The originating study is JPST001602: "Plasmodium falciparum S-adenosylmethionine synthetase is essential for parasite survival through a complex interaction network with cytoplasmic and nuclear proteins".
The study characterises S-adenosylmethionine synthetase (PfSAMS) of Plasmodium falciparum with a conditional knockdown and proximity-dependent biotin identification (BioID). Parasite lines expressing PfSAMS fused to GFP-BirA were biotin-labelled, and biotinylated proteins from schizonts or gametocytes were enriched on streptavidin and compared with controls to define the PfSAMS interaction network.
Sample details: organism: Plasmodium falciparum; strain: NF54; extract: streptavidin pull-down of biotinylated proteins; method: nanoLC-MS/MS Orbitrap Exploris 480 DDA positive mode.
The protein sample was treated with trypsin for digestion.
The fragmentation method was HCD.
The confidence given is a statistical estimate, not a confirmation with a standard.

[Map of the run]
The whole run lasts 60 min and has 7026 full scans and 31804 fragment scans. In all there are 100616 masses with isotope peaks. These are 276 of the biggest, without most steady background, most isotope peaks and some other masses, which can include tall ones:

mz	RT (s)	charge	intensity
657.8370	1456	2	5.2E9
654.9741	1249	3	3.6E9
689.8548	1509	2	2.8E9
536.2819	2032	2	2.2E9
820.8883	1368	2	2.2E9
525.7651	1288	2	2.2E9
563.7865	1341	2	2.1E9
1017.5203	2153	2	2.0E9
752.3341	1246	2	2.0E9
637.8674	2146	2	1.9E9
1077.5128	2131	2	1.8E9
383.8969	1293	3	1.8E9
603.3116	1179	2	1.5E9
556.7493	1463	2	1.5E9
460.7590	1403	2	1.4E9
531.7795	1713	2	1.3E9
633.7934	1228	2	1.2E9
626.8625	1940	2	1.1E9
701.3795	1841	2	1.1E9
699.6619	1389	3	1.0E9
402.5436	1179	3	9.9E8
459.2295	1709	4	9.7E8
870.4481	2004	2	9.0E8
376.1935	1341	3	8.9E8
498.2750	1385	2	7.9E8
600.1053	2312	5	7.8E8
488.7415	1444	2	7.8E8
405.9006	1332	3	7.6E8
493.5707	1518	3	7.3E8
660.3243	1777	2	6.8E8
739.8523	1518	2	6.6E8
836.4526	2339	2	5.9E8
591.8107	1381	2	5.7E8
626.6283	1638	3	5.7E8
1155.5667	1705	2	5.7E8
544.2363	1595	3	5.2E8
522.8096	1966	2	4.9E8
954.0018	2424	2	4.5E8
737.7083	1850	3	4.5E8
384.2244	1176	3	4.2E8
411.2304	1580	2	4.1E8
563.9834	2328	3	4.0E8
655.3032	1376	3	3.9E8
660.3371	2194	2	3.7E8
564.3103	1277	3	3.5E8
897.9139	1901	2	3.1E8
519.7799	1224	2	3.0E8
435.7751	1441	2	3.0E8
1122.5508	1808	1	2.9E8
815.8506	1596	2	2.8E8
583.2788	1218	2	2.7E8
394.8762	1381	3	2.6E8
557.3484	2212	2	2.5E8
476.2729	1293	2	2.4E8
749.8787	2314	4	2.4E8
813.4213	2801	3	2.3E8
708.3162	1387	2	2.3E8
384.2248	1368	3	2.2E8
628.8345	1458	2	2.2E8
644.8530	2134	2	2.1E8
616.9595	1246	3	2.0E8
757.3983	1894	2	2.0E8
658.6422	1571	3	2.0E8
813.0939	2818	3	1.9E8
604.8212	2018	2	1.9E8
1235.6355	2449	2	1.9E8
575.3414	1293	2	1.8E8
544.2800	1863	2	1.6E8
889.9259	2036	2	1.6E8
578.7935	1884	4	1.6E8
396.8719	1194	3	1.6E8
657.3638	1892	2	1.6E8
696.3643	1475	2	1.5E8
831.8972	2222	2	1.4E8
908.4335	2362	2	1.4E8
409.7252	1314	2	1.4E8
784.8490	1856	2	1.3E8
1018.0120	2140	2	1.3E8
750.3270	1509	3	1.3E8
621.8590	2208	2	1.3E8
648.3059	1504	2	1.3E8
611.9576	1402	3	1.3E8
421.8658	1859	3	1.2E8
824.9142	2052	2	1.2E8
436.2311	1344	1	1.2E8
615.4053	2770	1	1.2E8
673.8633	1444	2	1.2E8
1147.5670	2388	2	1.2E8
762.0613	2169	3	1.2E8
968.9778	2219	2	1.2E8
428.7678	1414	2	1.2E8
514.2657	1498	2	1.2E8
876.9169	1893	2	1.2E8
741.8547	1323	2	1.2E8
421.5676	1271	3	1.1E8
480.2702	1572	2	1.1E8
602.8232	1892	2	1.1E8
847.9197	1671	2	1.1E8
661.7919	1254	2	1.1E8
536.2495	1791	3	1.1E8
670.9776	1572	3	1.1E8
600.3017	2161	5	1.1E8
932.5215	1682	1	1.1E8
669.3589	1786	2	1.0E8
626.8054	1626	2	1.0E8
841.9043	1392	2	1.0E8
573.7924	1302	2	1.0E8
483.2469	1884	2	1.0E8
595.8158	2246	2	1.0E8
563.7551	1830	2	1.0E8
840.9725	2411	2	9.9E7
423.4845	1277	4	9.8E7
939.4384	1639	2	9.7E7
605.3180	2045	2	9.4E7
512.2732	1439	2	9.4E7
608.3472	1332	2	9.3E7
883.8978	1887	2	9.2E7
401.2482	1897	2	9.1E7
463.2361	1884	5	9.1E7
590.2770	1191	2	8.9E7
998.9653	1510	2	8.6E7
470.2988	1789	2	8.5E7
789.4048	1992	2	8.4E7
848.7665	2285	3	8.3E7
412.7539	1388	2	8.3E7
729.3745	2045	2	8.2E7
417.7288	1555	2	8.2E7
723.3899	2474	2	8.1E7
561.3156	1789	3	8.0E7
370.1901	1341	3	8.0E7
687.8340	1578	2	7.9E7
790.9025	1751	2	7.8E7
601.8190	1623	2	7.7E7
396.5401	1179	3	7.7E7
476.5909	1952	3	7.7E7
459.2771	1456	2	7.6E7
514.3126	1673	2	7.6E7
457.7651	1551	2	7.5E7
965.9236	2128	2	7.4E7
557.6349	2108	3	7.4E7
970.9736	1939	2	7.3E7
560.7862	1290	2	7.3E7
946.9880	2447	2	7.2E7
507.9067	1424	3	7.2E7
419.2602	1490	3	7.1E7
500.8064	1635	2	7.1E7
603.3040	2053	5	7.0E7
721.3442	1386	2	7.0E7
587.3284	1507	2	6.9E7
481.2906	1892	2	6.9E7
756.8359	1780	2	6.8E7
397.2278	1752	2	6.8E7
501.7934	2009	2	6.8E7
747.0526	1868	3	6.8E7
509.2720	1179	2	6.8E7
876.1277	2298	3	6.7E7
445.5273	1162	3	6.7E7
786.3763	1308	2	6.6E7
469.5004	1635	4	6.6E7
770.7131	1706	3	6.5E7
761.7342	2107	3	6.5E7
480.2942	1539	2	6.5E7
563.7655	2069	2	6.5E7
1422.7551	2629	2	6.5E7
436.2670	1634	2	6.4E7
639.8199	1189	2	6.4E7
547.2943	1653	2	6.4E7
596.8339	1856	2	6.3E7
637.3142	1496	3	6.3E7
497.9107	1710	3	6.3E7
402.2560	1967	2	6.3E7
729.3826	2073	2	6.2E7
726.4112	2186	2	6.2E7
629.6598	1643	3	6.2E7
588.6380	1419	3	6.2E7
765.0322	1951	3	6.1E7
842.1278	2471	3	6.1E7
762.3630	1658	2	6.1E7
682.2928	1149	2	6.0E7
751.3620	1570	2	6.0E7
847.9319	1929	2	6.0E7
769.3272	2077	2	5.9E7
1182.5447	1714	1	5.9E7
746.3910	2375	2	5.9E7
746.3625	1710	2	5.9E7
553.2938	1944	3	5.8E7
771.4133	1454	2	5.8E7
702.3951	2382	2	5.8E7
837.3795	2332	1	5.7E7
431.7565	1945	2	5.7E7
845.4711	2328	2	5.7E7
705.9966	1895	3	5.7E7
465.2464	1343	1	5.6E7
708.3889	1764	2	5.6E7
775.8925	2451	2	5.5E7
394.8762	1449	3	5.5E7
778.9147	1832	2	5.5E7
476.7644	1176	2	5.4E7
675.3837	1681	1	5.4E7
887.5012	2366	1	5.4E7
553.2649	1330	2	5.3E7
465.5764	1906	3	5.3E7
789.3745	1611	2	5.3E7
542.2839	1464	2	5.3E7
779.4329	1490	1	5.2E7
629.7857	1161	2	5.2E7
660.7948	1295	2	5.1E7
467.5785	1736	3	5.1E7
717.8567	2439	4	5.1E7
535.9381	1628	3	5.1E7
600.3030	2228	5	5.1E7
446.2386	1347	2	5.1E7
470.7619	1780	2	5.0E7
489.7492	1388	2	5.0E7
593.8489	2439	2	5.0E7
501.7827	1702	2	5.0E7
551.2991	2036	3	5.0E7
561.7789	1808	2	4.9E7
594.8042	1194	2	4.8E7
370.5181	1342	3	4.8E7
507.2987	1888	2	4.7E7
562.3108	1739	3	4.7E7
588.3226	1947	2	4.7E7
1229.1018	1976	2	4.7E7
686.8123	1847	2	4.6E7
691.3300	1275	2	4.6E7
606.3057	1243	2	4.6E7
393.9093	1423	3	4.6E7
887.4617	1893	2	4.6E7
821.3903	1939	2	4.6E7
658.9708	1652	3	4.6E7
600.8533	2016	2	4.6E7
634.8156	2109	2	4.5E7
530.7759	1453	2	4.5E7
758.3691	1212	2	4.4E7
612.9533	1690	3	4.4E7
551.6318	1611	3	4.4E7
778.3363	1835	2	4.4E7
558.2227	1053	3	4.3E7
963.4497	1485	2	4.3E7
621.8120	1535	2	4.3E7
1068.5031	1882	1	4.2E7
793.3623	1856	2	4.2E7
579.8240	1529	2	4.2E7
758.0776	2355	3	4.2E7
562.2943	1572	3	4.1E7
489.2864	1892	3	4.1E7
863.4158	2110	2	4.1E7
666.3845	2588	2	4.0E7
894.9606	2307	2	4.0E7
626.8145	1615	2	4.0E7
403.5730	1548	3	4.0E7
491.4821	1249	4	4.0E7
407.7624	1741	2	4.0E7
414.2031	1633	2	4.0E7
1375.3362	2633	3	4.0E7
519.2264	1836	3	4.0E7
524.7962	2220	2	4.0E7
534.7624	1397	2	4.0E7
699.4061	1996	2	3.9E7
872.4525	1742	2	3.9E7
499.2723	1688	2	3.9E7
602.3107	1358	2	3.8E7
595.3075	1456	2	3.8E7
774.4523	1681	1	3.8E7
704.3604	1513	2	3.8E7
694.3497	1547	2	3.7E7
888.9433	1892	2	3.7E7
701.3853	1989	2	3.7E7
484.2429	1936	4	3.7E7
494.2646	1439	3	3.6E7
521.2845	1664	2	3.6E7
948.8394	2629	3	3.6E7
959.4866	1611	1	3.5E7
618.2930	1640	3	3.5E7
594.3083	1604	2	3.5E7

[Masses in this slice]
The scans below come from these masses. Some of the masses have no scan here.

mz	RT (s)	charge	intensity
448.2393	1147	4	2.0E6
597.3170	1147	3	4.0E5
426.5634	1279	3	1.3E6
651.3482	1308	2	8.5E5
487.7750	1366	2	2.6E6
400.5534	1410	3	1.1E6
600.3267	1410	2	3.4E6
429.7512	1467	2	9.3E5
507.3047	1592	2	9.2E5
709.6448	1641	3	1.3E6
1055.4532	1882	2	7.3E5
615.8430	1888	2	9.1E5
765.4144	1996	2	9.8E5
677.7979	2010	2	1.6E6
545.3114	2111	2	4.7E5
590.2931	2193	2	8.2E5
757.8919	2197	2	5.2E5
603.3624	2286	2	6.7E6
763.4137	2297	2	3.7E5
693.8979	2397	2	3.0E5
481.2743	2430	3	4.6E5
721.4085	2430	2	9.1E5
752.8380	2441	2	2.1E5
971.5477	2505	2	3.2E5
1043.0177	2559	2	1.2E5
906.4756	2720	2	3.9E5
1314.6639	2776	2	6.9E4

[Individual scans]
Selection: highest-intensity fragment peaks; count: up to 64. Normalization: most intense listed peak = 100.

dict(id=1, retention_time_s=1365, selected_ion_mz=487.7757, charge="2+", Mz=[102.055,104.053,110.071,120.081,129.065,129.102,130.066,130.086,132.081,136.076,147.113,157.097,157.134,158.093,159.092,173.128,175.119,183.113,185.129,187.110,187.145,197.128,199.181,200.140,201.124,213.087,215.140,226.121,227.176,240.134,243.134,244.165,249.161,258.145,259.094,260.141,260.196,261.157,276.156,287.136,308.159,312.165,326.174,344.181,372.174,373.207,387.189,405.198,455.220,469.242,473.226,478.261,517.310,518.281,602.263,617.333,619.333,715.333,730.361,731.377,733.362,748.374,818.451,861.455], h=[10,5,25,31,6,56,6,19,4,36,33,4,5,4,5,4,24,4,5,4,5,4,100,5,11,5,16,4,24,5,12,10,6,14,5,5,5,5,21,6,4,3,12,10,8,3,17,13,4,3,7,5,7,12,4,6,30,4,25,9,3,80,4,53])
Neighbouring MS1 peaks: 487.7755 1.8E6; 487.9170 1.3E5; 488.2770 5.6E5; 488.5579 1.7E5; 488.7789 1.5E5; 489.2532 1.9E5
Top candidate: ILETLEEK - 99%
Fragment annotation: imm. E 102.055, y1-H2O 129.102, y1-NH3 130.086, y1 147.113, TL-CO internal 187.145, TL-H2O internal 197.128, a2 199.181, TL internal 215.140, b2 227.176, LE internal 243.134, y2-H2O 258.145, EE internal 259.094, y2 276.156, LET-H2O internal 326.174, LET internal 344.181, y3-H2O 387.189, y3 405.198, ETLE internal 473.226, y4 518.281, y5 619.333, y6-H2O 730.361, y6 748.374, y7 861.455

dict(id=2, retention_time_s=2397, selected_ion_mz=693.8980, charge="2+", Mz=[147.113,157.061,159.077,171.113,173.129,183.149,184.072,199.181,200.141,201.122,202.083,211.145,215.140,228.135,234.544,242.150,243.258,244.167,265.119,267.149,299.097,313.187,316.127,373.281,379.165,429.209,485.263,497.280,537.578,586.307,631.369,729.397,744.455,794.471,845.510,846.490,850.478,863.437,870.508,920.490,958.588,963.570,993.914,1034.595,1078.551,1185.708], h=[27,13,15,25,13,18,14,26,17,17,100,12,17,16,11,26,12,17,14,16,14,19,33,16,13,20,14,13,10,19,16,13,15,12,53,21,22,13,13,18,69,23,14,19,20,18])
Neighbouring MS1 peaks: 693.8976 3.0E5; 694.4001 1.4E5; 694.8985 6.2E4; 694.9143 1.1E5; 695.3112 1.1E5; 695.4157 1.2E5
Top candidate: NSNILTLEELIK - 99%
Fragment annotation: y1 147.113, b2-H2O 184.072, NI-CO internal 200.141, b2 202.083, LT internal 215.140, NI internal 228.135, b3-NH3 299.097, b3 316.127, y3 373.281, b4 429.209, LEEL internal 485.263, y5 631.369, y6 744.455, y7 845.510, y8 958.588, y10 1185.708

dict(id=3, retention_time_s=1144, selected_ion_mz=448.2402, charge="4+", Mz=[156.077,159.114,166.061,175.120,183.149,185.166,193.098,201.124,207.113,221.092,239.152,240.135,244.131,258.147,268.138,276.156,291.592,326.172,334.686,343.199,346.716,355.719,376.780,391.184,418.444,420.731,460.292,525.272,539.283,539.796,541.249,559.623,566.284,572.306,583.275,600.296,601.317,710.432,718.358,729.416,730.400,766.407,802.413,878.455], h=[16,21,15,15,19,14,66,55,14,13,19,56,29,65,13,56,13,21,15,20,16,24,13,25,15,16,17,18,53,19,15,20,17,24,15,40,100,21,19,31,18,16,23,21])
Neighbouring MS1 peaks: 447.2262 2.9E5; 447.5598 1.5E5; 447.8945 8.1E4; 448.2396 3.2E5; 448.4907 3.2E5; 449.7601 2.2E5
Top candidate: IDKNEIGYQKPLDEK - 99%
Fragment annotation: GY-CO internal 193.098, a2 201.124, GY internal 221.092, DK internal 244.131, y2-H2O 258.147, y2 276.156, PLD internal 326.172, y3 391.184, y7-NH3²⁺ 420.731, y9²⁺ 539.283, y14³⁺ 559.623, a5 572.306, b5-NH3 583.275, b5 600.296, y5 601.317, y6 729.416

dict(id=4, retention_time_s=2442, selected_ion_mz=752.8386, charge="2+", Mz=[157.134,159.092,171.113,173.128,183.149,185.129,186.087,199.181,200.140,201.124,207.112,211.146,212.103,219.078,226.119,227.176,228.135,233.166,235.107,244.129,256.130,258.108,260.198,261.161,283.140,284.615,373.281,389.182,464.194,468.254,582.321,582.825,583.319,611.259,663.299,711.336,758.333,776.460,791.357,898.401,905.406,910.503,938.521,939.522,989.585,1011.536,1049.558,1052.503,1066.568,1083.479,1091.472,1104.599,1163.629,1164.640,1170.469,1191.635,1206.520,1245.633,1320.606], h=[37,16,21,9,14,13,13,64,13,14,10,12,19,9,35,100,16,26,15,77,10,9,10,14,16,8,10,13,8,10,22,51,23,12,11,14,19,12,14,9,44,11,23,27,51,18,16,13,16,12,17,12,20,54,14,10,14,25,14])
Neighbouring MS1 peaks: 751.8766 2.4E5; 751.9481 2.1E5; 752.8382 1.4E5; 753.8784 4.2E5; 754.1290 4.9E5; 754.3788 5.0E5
Top candidate: AINDWFFFC[+57.0215]ER - 90%
Fragment annotation: a2 157.134, imm. W 159.092, b2 185.129, y3 464.194, y4 611.259, y5 758.333, y6 905.406, y7 1091.472, y8 1206.520

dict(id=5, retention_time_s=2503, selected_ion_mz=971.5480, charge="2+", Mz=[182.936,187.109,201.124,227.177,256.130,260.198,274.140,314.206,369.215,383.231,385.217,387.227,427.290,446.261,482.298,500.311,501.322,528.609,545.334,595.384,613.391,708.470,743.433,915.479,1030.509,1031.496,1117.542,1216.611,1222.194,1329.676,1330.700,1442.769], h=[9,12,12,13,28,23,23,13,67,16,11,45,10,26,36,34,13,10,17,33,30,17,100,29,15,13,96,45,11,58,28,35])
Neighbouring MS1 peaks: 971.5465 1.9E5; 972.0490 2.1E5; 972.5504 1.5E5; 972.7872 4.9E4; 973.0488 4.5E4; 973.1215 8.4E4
Top candidate: SVSLIILVSDGDPTVGELK - 99%
Fragment annotation: b2 187.109, SL internal 201.124, LI internal 227.177, b3-H2O 256.130, y2 260.198, b3 274.140, SLI internal 314.206, b4-H2O 369.215, b4 387.227, SLII internal 427.290, y4 446.261, b5-H2O 482.298, b5 500.311, y5 545.334, b6-H2O 595.384, b6 613.391, b7-H2O 708.470, y7 743.433, y9 915.479, y10 1030.509, y11 1117.542, y12 1216.611, y13 1329.676, y14 1442.769

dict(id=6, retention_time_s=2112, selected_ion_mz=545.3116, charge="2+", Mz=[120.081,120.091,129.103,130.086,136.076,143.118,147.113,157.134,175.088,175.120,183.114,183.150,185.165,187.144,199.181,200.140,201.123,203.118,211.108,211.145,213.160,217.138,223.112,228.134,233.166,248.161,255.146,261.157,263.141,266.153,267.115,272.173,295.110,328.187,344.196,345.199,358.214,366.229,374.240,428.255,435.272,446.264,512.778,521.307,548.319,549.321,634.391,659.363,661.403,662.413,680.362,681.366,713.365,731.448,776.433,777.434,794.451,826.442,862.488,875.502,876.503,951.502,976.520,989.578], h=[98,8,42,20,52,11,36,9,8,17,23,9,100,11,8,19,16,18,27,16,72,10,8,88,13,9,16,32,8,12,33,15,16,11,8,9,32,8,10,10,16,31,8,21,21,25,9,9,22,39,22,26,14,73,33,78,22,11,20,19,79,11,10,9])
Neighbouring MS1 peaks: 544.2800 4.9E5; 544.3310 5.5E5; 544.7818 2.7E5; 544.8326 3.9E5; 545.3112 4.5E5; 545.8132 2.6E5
Top candidate: LNMPLFINK - 99%
Fragment annotation: imm. F 120.081, y1-H2O 129.103, y1-NH3 130.086, y1 147.113, a2 200.140, b2-NH3 211.108, b2 228.134, y2 261.157, PLF internal 358.214, y6²⁺ 366.229, y3 374.240, y4 521.307, y5 634.391, y6 731.448, y7 862.488, y8 976.520
Likely interfering peptide: VLVDIYIPR (2+, m/z 544.33): y1 175.120, b2 213.160, y2 272.173, y4 548.319, y5 661.403, y6 776.433, y7 875.502

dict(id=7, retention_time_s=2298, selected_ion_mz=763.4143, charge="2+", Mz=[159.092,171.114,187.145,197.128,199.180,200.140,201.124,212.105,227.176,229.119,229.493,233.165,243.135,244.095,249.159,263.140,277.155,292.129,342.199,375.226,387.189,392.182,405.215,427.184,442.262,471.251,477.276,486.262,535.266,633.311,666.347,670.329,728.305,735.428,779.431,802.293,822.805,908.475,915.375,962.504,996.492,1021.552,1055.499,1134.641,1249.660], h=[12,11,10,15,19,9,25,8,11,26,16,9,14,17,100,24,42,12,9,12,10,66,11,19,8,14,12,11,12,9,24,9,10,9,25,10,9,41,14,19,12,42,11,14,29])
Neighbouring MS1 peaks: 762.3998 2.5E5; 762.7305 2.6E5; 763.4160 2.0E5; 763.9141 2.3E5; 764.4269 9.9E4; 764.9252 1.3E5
Top candidate: YLDIIEIYQVEK - 99%
Fragment annotation: II-CO internal 199.180, LD-CO internal 201.124, II internal 227.176, LD internal 229.119, IE internal 243.135, a2 249.159, b2 277.155, YQ internal 292.129, y3 375.226, b3 392.182, IYQ internal 405.215, y5 666.347, y6 779.431, y7 908.475, y8 1021.552, y9 1134.641, y10 1249.660

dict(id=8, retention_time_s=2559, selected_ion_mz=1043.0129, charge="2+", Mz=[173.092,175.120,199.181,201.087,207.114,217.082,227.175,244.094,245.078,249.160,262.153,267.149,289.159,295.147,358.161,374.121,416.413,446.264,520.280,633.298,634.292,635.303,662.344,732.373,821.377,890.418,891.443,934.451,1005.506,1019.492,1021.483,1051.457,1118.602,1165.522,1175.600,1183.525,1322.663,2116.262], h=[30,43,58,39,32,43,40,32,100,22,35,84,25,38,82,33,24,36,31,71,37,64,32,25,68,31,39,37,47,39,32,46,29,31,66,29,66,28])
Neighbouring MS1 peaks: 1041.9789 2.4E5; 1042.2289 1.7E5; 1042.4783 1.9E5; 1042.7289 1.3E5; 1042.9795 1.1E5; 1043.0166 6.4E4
Top candidate: LLEEDYFGLAIWDNATSK - 99%
Fragment annotation: a2 199.181, b2 227.175, EED internal 374.121, y5 520.280, y6 635.303, y7 821.377, y8 934.451, y9 1005.506, y10 1118.602, y11 1175.600, y12 1322.663

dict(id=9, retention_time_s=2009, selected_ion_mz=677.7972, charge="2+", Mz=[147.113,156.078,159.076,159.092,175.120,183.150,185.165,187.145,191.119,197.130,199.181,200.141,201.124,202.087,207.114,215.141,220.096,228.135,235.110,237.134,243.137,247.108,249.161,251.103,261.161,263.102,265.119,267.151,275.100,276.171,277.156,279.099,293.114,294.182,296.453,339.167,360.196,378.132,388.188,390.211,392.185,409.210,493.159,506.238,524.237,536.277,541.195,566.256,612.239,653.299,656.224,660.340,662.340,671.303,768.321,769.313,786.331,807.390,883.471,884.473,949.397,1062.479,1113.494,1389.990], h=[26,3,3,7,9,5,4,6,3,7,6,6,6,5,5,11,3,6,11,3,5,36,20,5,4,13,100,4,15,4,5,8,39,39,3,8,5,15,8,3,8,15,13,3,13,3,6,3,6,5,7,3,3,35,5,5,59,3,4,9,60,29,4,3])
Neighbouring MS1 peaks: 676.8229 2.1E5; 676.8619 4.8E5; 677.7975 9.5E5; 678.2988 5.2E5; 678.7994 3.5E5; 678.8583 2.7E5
Top candidate: EYLYDFDDFK - 99%
Fragment annotation: y1 147.113, DF-CO internal 235.110, YD-CO internal 251.103, DF internal 263.102, a2 265.119, b2-H2O 275.100, y2-H2O 276.171, y2-NH3 277.156, YD internal 279.099, b2 293.114, y2 294.182, DFD internal 378.132, b3-H2O 388.188, y3-NH3 392.185, y3 409.210, DFDD internal 493.159, y4 524.237, YDFD internal 541.195, y5-H2O 653.299, y5 671.303, y6-H2O 768.321, y6-NH3 769.313, y6 786.331, y7 949.397, y8 1062.479

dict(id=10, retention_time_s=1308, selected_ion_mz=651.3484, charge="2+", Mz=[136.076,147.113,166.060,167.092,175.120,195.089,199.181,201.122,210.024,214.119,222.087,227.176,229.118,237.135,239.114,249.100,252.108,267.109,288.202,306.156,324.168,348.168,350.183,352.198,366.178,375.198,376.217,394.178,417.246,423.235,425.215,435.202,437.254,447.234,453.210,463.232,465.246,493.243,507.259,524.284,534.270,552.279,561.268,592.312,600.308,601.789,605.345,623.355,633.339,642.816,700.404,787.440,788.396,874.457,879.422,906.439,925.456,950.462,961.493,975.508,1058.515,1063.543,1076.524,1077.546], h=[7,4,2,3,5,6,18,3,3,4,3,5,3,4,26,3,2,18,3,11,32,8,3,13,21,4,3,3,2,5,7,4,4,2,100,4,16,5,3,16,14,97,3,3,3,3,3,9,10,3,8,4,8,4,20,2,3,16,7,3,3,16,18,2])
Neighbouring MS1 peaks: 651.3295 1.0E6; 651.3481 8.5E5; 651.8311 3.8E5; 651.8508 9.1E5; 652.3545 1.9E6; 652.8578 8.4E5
Top candidate: unassigned

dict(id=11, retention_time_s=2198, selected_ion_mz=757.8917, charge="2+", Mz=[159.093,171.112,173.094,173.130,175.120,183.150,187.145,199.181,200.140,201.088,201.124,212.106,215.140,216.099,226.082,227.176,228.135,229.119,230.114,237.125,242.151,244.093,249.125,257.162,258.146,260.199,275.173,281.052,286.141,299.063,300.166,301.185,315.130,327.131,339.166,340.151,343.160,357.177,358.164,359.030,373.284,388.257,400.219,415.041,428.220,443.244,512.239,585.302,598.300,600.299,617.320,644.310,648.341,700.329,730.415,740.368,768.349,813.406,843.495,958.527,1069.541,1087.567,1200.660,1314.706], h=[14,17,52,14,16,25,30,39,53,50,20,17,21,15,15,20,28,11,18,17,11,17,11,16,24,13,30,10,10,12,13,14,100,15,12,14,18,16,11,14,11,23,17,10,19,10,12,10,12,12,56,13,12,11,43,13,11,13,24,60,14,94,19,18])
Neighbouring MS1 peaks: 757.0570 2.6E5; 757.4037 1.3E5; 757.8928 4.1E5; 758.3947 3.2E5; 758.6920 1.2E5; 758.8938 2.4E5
Top candidate: AENLEDLINDIQK - 99%
Fragment annotation: a2 173.094, LI-CO internal 199.181, NL-CO internal 200.140, b2 201.088, DL-CO internal 201.124, EN-CO internal 216.099, EN-H2O internal 226.082, LI internal 227.176, NL internal 228.135, DL internal 229.119, IQ internal 242.151, EN internal 244.093, y2-H2O 257.162, y2-NH3 258.146, y2 275.173, b3 315.130, ENL-H2O internal 339.166, LED-H2O internal 340.151, IND internal 343.160, ENL internal 357.177, LED internal 358.164, y3 388.257, a4 400.219, b4 428.220, y5-NH3 600.299, y5 617.320, y6 730.415, b7-NH3 768.349, y7 843.495, y8 958.527, y9-H2O 1069.541, y9 1087.567, y10 1200.660, y11 1314.706

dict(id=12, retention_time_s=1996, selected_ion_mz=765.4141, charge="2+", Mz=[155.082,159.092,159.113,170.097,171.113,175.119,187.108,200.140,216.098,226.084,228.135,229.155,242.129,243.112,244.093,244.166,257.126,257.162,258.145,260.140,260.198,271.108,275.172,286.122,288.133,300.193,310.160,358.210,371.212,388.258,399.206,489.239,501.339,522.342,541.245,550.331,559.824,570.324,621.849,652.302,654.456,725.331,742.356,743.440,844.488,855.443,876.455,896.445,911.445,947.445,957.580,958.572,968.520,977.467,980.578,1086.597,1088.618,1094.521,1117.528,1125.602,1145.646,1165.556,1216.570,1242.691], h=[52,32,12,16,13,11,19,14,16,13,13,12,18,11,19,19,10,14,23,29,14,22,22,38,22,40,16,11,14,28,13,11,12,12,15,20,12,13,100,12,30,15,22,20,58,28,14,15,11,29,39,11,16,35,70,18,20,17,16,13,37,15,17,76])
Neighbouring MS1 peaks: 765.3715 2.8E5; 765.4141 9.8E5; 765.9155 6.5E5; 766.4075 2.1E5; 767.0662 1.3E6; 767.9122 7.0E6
Top candidate: WTPGMLTNQIIQK - 99%
Fragment annotation: imm. W 159.092, y2-H2O 257.162, y2-NH3 258.145, a2 260.140, y2 275.172, PGM internal 286.122, b2 288.133, y3 388.258, PGML internal 399.206, y4 501.339, y11²⁺ 621.849, y6 743.440, y7 844.488, y8 957.580, y9 1088.618, y10 1145.646, y11 1242.691

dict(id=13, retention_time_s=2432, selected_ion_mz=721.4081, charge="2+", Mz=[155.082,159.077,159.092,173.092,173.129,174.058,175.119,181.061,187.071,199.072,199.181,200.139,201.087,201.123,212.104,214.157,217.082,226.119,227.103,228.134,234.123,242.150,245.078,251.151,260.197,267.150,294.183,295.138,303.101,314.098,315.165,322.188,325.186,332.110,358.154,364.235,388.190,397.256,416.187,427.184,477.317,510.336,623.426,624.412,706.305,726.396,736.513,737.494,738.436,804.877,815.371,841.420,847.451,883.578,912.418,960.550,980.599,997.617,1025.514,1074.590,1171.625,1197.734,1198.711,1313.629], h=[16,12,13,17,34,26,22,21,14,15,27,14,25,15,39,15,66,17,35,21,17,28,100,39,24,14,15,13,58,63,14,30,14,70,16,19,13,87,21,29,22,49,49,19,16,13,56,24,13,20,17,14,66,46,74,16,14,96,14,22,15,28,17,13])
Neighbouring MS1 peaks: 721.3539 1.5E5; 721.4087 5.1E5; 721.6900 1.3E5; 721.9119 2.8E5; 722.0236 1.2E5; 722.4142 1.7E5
Top candidate: DESLNFLLIHLK - 99%
Fragment annotation: SL-CO internal 173.129, LN-CO internal 200.139, SL internal 201.123, a2 217.082, LN internal 228.134, b2 245.078, IH internal 251.151, y2 260.197, b3-H2O 314.098, SLN internal 315.165, b3 332.110, LIH internal 364.235, y3 397.256, b4-H2O 427.184, LLIH internal 477.317, y4 510.336, y5 623.426, b6 706.305, y6 736.513, y7 883.578, y8-NH3 980.599, y8 997.617, y10 1197.734

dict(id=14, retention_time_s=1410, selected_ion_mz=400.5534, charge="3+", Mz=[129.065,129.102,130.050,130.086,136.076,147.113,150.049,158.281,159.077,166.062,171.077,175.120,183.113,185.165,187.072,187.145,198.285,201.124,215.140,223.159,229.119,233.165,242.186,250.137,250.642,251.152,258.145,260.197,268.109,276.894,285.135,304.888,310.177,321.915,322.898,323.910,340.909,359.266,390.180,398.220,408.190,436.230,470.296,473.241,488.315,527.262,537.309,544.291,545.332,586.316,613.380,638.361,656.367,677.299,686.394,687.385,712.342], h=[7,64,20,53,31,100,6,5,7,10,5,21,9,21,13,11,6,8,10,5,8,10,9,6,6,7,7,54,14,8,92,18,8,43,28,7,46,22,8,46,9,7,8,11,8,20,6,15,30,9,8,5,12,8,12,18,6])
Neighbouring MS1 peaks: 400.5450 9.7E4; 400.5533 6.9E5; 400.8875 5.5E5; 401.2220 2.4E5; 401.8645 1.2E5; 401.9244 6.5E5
Top candidate: FHLEQGEVIK - 99%
Fragment annotation: y1-H2O 129.102, y1-NH3 130.086, y1 147.113, GE-CO internal 159.077, GE internal 187.072, EV-CO internal 201.124, EV internal 229.119, y2-H2O 242.186, HL internal 251.152, y2 260.197, b2 285.135, y3 359.266, b3 398.220, y4-H2O 470.296, b4 527.262, y5 545.332, y6-NH3 656.367, b6 712.342

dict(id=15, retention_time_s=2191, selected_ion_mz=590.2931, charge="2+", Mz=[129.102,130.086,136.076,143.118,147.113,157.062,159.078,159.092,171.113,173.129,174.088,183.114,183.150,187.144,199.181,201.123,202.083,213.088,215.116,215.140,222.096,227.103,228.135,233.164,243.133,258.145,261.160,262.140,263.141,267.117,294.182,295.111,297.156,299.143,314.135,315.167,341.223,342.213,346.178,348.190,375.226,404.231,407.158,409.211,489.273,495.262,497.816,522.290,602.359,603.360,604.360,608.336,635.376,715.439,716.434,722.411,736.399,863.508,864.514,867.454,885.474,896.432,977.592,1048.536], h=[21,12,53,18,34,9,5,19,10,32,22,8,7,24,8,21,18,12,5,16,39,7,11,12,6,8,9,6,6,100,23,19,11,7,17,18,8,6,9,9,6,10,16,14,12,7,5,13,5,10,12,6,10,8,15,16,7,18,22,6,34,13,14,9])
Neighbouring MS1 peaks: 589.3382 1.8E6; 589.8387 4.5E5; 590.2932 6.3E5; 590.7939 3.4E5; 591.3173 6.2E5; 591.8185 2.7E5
Top candidate: MYYSILDFK - 99%
Fragment annotation: y1-H2O 129.102, y1-NH3 130.086, imm. Y 136.076, y1 147.113, a2 267.117, y2 294.182, b2 295.111, y3 409.211, ILDF internal 489.273, y4 522.290, y5 635.376, y6 722.411, y7-H2O 867.454, y7 885.474, y8 1048.536

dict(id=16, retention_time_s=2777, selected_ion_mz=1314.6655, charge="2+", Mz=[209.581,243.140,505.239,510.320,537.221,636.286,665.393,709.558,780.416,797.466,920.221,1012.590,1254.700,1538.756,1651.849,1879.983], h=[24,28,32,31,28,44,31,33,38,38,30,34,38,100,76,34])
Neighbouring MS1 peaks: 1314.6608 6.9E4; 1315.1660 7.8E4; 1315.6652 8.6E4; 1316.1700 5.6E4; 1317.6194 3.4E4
Top candidate: MYQNVLDIINN[+0.9840]LTESVDILYEK - 50% / MYQNVLDIIN[+0.9840]NLTESVDILYEK - 35% / something unlisted - 15%
Localization is not certain.
Fragment annotation, assuming the first: b4 537.221, b5 636.286, y5 665.393, y6 780.416, y13 1538.756, y14 1651.849, y16 1879.983

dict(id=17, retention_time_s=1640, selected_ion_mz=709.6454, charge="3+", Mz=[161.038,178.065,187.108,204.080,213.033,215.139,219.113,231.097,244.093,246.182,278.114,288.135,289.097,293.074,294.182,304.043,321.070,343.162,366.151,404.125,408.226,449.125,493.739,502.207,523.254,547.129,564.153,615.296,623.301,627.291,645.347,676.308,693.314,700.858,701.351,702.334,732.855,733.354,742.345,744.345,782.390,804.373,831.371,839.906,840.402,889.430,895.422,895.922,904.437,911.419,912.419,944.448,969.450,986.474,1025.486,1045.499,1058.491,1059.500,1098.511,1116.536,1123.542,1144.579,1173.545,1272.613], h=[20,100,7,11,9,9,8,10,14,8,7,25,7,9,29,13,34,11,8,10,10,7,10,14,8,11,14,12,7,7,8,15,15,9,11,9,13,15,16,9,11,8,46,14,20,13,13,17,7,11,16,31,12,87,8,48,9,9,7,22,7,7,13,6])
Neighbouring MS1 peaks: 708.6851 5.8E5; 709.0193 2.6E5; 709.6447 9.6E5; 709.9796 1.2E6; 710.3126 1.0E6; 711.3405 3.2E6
Top candidate: C[+57.0215]C[+57.0215]QDVINNHPFGNYNFK - 99%
Fragment annotation: a2 293.074, y2 294.182, b2 321.070, QDV internal 343.162, NNH internal 366.151, C[+57.0215]QD internal 404.125, y3 408.226, b3 449.125, y8²⁺ 493.739, b4-NH3 547.129, b4 564.153, y11²⁺ 676.308, y12²⁺ 732.855, y12²⁺ 13C 733.354, y6 742.345, y13²⁺ 782.390, y14²⁺ 839.906, y14²⁺ 13C 840.402, y7 889.430, y15-NH3²⁺ 895.422, y15-NH3²⁺ 13C 895.922, y8-NH3 969.450, y8 986.474, y9 1123.542

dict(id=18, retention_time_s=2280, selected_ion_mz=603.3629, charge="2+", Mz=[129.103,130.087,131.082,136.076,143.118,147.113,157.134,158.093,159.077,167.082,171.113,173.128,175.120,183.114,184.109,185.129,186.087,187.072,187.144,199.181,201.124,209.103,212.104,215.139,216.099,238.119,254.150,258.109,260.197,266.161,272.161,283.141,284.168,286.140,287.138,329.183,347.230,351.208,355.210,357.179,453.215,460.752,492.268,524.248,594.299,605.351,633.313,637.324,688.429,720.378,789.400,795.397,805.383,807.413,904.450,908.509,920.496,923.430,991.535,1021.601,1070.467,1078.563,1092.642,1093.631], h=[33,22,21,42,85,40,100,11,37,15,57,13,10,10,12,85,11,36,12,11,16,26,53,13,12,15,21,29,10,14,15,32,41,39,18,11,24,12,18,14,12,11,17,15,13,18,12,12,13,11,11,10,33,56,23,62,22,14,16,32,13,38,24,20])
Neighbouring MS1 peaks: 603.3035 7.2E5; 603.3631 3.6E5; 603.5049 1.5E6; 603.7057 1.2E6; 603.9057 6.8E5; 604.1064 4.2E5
Top candidate: IALGYDLISLK - 99%
Fragment annotation: y1-H2O 129.103, y1-NH3 130.087, imm. Y 136.076, y1 147.113, a2 157.134, b2 185.129, y2 260.197, y3 347.230, b6 633.313, y6 688.429, y8 908.509, y9 1021.601, y10 1092.642
Likely interfering peptide: VADALTNAVAHVDDM[+15.9949]PNALSALSDLHAHK (5+, m/z 603.30): b2 171.113, b3 286.140, y3 355.210, b4 357.179, y4 492.268, y5 605.351, y6 720.378, y7 807.413, y8 920.496, y9 991.535, y10 1078.563

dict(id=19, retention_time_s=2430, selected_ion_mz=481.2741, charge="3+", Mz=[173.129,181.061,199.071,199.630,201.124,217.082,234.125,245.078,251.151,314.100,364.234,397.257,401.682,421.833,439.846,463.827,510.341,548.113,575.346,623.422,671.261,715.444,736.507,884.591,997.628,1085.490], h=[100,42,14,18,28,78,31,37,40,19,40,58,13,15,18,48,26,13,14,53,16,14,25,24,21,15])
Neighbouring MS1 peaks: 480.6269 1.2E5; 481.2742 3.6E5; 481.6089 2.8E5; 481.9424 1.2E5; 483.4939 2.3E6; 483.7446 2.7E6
Same neutral mass as scan 13, at another charge and at about the same time. Shared peaks include that scan's b2, y3, y4, y5, y6 and y8.
Top candidate: DESLNFLLIHLK - 99%
Fragment annotation: a2 217.082, b2 245.078, b3-H2O 314.100, LIH internal 364.234, y3 397.257, y4 510.341, y5 623.422, y6 736.507, y8 997.628

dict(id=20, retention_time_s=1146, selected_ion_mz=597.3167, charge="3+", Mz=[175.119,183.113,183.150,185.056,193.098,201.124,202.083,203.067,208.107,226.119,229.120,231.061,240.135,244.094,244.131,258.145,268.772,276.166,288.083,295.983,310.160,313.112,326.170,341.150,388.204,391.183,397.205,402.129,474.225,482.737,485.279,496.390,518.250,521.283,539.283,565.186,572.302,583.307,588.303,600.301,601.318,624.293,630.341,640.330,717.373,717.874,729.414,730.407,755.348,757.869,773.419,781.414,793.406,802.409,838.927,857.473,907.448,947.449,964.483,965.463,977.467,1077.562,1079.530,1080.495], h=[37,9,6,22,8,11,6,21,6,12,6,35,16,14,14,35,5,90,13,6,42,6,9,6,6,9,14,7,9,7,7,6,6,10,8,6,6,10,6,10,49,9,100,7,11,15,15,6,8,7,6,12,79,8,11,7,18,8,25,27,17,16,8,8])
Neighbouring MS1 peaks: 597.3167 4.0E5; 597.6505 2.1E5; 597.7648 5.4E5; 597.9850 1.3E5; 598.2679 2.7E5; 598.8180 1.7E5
The same neutral mass as scan 3, in a different charge state and at about the same time. Shared peaks include scan 3's b5, y3, y5, y6 and y9²⁺.
Top candidate: IDKNEIGYQKPLDEK - 99%
Fragment annotation: a2 201.124, b2 229.120, y2-H2O 258.145, PLD internal 326.170, y3 391.183, y13³⁺ 521.283, y9²⁺ 539.283, a5 572.302, y5-H2O 583.307, b5 600.301, y5 601.318, y12²⁺ 717.373, y12²⁺ 13C 717.874, y6 729.414, y13²⁺ 781.414, y14²⁺ 838.927, y7 857.473, y9 1077.562

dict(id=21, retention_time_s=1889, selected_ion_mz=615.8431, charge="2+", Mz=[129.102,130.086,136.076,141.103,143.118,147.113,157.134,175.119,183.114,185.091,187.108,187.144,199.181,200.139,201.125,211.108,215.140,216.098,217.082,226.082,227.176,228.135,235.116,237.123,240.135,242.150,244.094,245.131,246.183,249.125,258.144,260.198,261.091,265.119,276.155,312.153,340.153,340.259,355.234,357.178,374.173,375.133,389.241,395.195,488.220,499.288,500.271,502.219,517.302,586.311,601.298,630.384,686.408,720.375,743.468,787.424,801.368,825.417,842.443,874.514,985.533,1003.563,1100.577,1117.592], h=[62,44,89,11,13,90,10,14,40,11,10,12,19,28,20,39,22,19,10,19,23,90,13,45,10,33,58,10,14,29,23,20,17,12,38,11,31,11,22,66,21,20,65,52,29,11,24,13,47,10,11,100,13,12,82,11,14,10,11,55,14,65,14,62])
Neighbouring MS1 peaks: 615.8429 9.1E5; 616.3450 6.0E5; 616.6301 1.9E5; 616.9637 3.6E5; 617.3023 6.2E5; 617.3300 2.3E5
Top candidate: INEMIIQLEK - 99%
Fragment annotation: y1-H2O 129.102, y1-NH3 130.086, y1 147.113, II-CO internal 199.181, a2 200.139, b2-NH3 211.108, NE-CO internal 216.098, NE-H2O internal 226.082, II internal 227.176, b2 228.135, IQ internal 242.150, NE internal 244.094, MI internal 245.131, y2-H2O 258.144, EM internal 261.091, y2 276.155, b3-NH3 340.153, IIQ internal 355.234, b3 357.178, EMI internal 374.173, NEM internal 375.133, y3 389.241, b4 488.220, y4-H2O 499.288, y4-NH3 500.271, y4 517.302, b5 601.298, y5 630.384, y6 743.468, b7-NH3 825.417, b7 842.443, y7 874.514, y8-H2O 985.533, y8 1003.563, y9-NH3 1100.577, y9 1117.592

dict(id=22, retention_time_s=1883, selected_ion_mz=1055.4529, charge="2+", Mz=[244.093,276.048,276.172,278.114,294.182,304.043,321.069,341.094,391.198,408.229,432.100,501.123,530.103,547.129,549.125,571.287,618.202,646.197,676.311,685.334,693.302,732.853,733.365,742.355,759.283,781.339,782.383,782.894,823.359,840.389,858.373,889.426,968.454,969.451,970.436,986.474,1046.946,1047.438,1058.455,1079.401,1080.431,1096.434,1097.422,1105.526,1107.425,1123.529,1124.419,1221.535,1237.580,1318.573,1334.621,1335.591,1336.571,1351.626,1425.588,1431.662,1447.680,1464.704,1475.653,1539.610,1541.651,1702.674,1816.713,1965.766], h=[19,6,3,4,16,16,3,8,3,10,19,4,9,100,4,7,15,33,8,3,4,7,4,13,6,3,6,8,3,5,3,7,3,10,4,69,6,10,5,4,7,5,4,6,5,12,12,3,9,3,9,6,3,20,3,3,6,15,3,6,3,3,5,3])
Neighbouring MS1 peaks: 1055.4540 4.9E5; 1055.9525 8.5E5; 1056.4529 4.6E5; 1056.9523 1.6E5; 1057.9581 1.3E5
Against scan 17, this peptide measures about 17.02 Da lighter. The peaks in common include scan 17's y3, y6, y7, y8, y9, y11²⁺, y12²⁺ and y13²⁺. Moved by the same mass: scan 17's b2 to 304.043, b3 to 432.100, b4 to 547.129.
Top candidate: C[+39.9949]C[+57.0215]QDVINNHPFGNYNFK - 90%
Fragment annotation: QD internal 244.093, a2 276.048, y2-H2O 276.172, NY internal 278.114, y2 294.182, b2 304.043, y3-NH3 391.198, y3 408.229, b3 432.100, b4-NH3 530.103, b4 547.129, y4 571.287, a5 618.202, b5 646.197, y11²⁺ 676.311, y5 685.334, PFGNYN internal 693.302, y12²⁺ 732.853, y6 742.355, b6 759.283, y13²⁺ 782.383, y7 889.426, y8-NH3 969.451, y8 986.474, prec-NH3²⁺ 1046.946, prec-NH3²⁺ 13C 1047.438, a9 1096.434, y9 1123.529, b9 1124.419, y10 1237.580, y11 1351.626, b12 1425.588, y12-NH3 1447.680, y12 1464.704, b13 1539.610, b14 1702.674, b15 1816.713

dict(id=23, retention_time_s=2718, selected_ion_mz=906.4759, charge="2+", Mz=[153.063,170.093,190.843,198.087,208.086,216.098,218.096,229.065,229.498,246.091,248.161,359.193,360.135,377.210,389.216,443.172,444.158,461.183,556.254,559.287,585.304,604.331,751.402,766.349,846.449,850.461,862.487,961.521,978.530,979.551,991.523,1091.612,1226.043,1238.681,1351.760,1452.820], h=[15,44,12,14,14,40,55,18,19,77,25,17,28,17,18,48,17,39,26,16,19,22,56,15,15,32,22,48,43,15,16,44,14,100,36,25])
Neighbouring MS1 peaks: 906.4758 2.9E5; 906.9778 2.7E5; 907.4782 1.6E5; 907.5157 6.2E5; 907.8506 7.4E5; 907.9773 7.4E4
Top candidate: NMNTIFLQVFNIETK - 99%
Fragment annotation: NT-H2O internal 198.087, NT internal 216.098, a2 218.096, b2-NH3 229.065, b2 246.091, y2 248.161, y3-H2O 359.193, b3 360.135, b4-H2O 443.172, b4-NH3 444.158, b4 461.183, b5-H2O 556.254, y5 604.331, y6 751.402, y7 850.461, y8 978.530, y9 1091.612, y10 1238.681, y11 1351.760, y12 1452.820

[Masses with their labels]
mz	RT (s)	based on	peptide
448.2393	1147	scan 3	IDKNEIGYQKPLDEK
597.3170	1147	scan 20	IDKNEIGYQKPLDEK
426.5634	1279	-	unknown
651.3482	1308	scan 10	unknown
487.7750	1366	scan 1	ILETLEEK
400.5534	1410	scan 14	FHLEQGEVIK
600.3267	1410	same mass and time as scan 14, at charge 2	FHLEQGEVIK
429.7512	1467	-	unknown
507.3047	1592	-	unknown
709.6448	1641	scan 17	C[+57.0215]C[+57.0215]QDVINNHPFGNYNFK
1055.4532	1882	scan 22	C[+39.9949]C[+57.0215]QDVINNHPFGNYNFK
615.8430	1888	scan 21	INEMIIQLEK
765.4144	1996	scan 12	WTPGMLTNQIIQK
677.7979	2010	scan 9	EYLYDFDDFK
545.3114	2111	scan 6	LNMPLFINK
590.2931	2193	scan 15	MYYSILDFK
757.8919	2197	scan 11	AENLEDLINDIQK
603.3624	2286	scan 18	IALGYDLISLK
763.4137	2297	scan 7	YLDIIEIYQVEK
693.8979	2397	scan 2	NSNILTLEELIK
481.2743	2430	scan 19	DESLNFLLIHLK
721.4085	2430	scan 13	DESLNFLLIHLK
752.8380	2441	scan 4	AINDWFFFC[+57.0215]ER
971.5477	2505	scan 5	SVSLIILVSDGDPTVGELK
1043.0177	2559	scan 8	LLEEDYFGLAIWDNATSK
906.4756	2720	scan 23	NMNTIFLQVFNIETK
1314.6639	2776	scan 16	MYQNVLDIINN[+0.9840]LTESVDILYEK (site uncertain)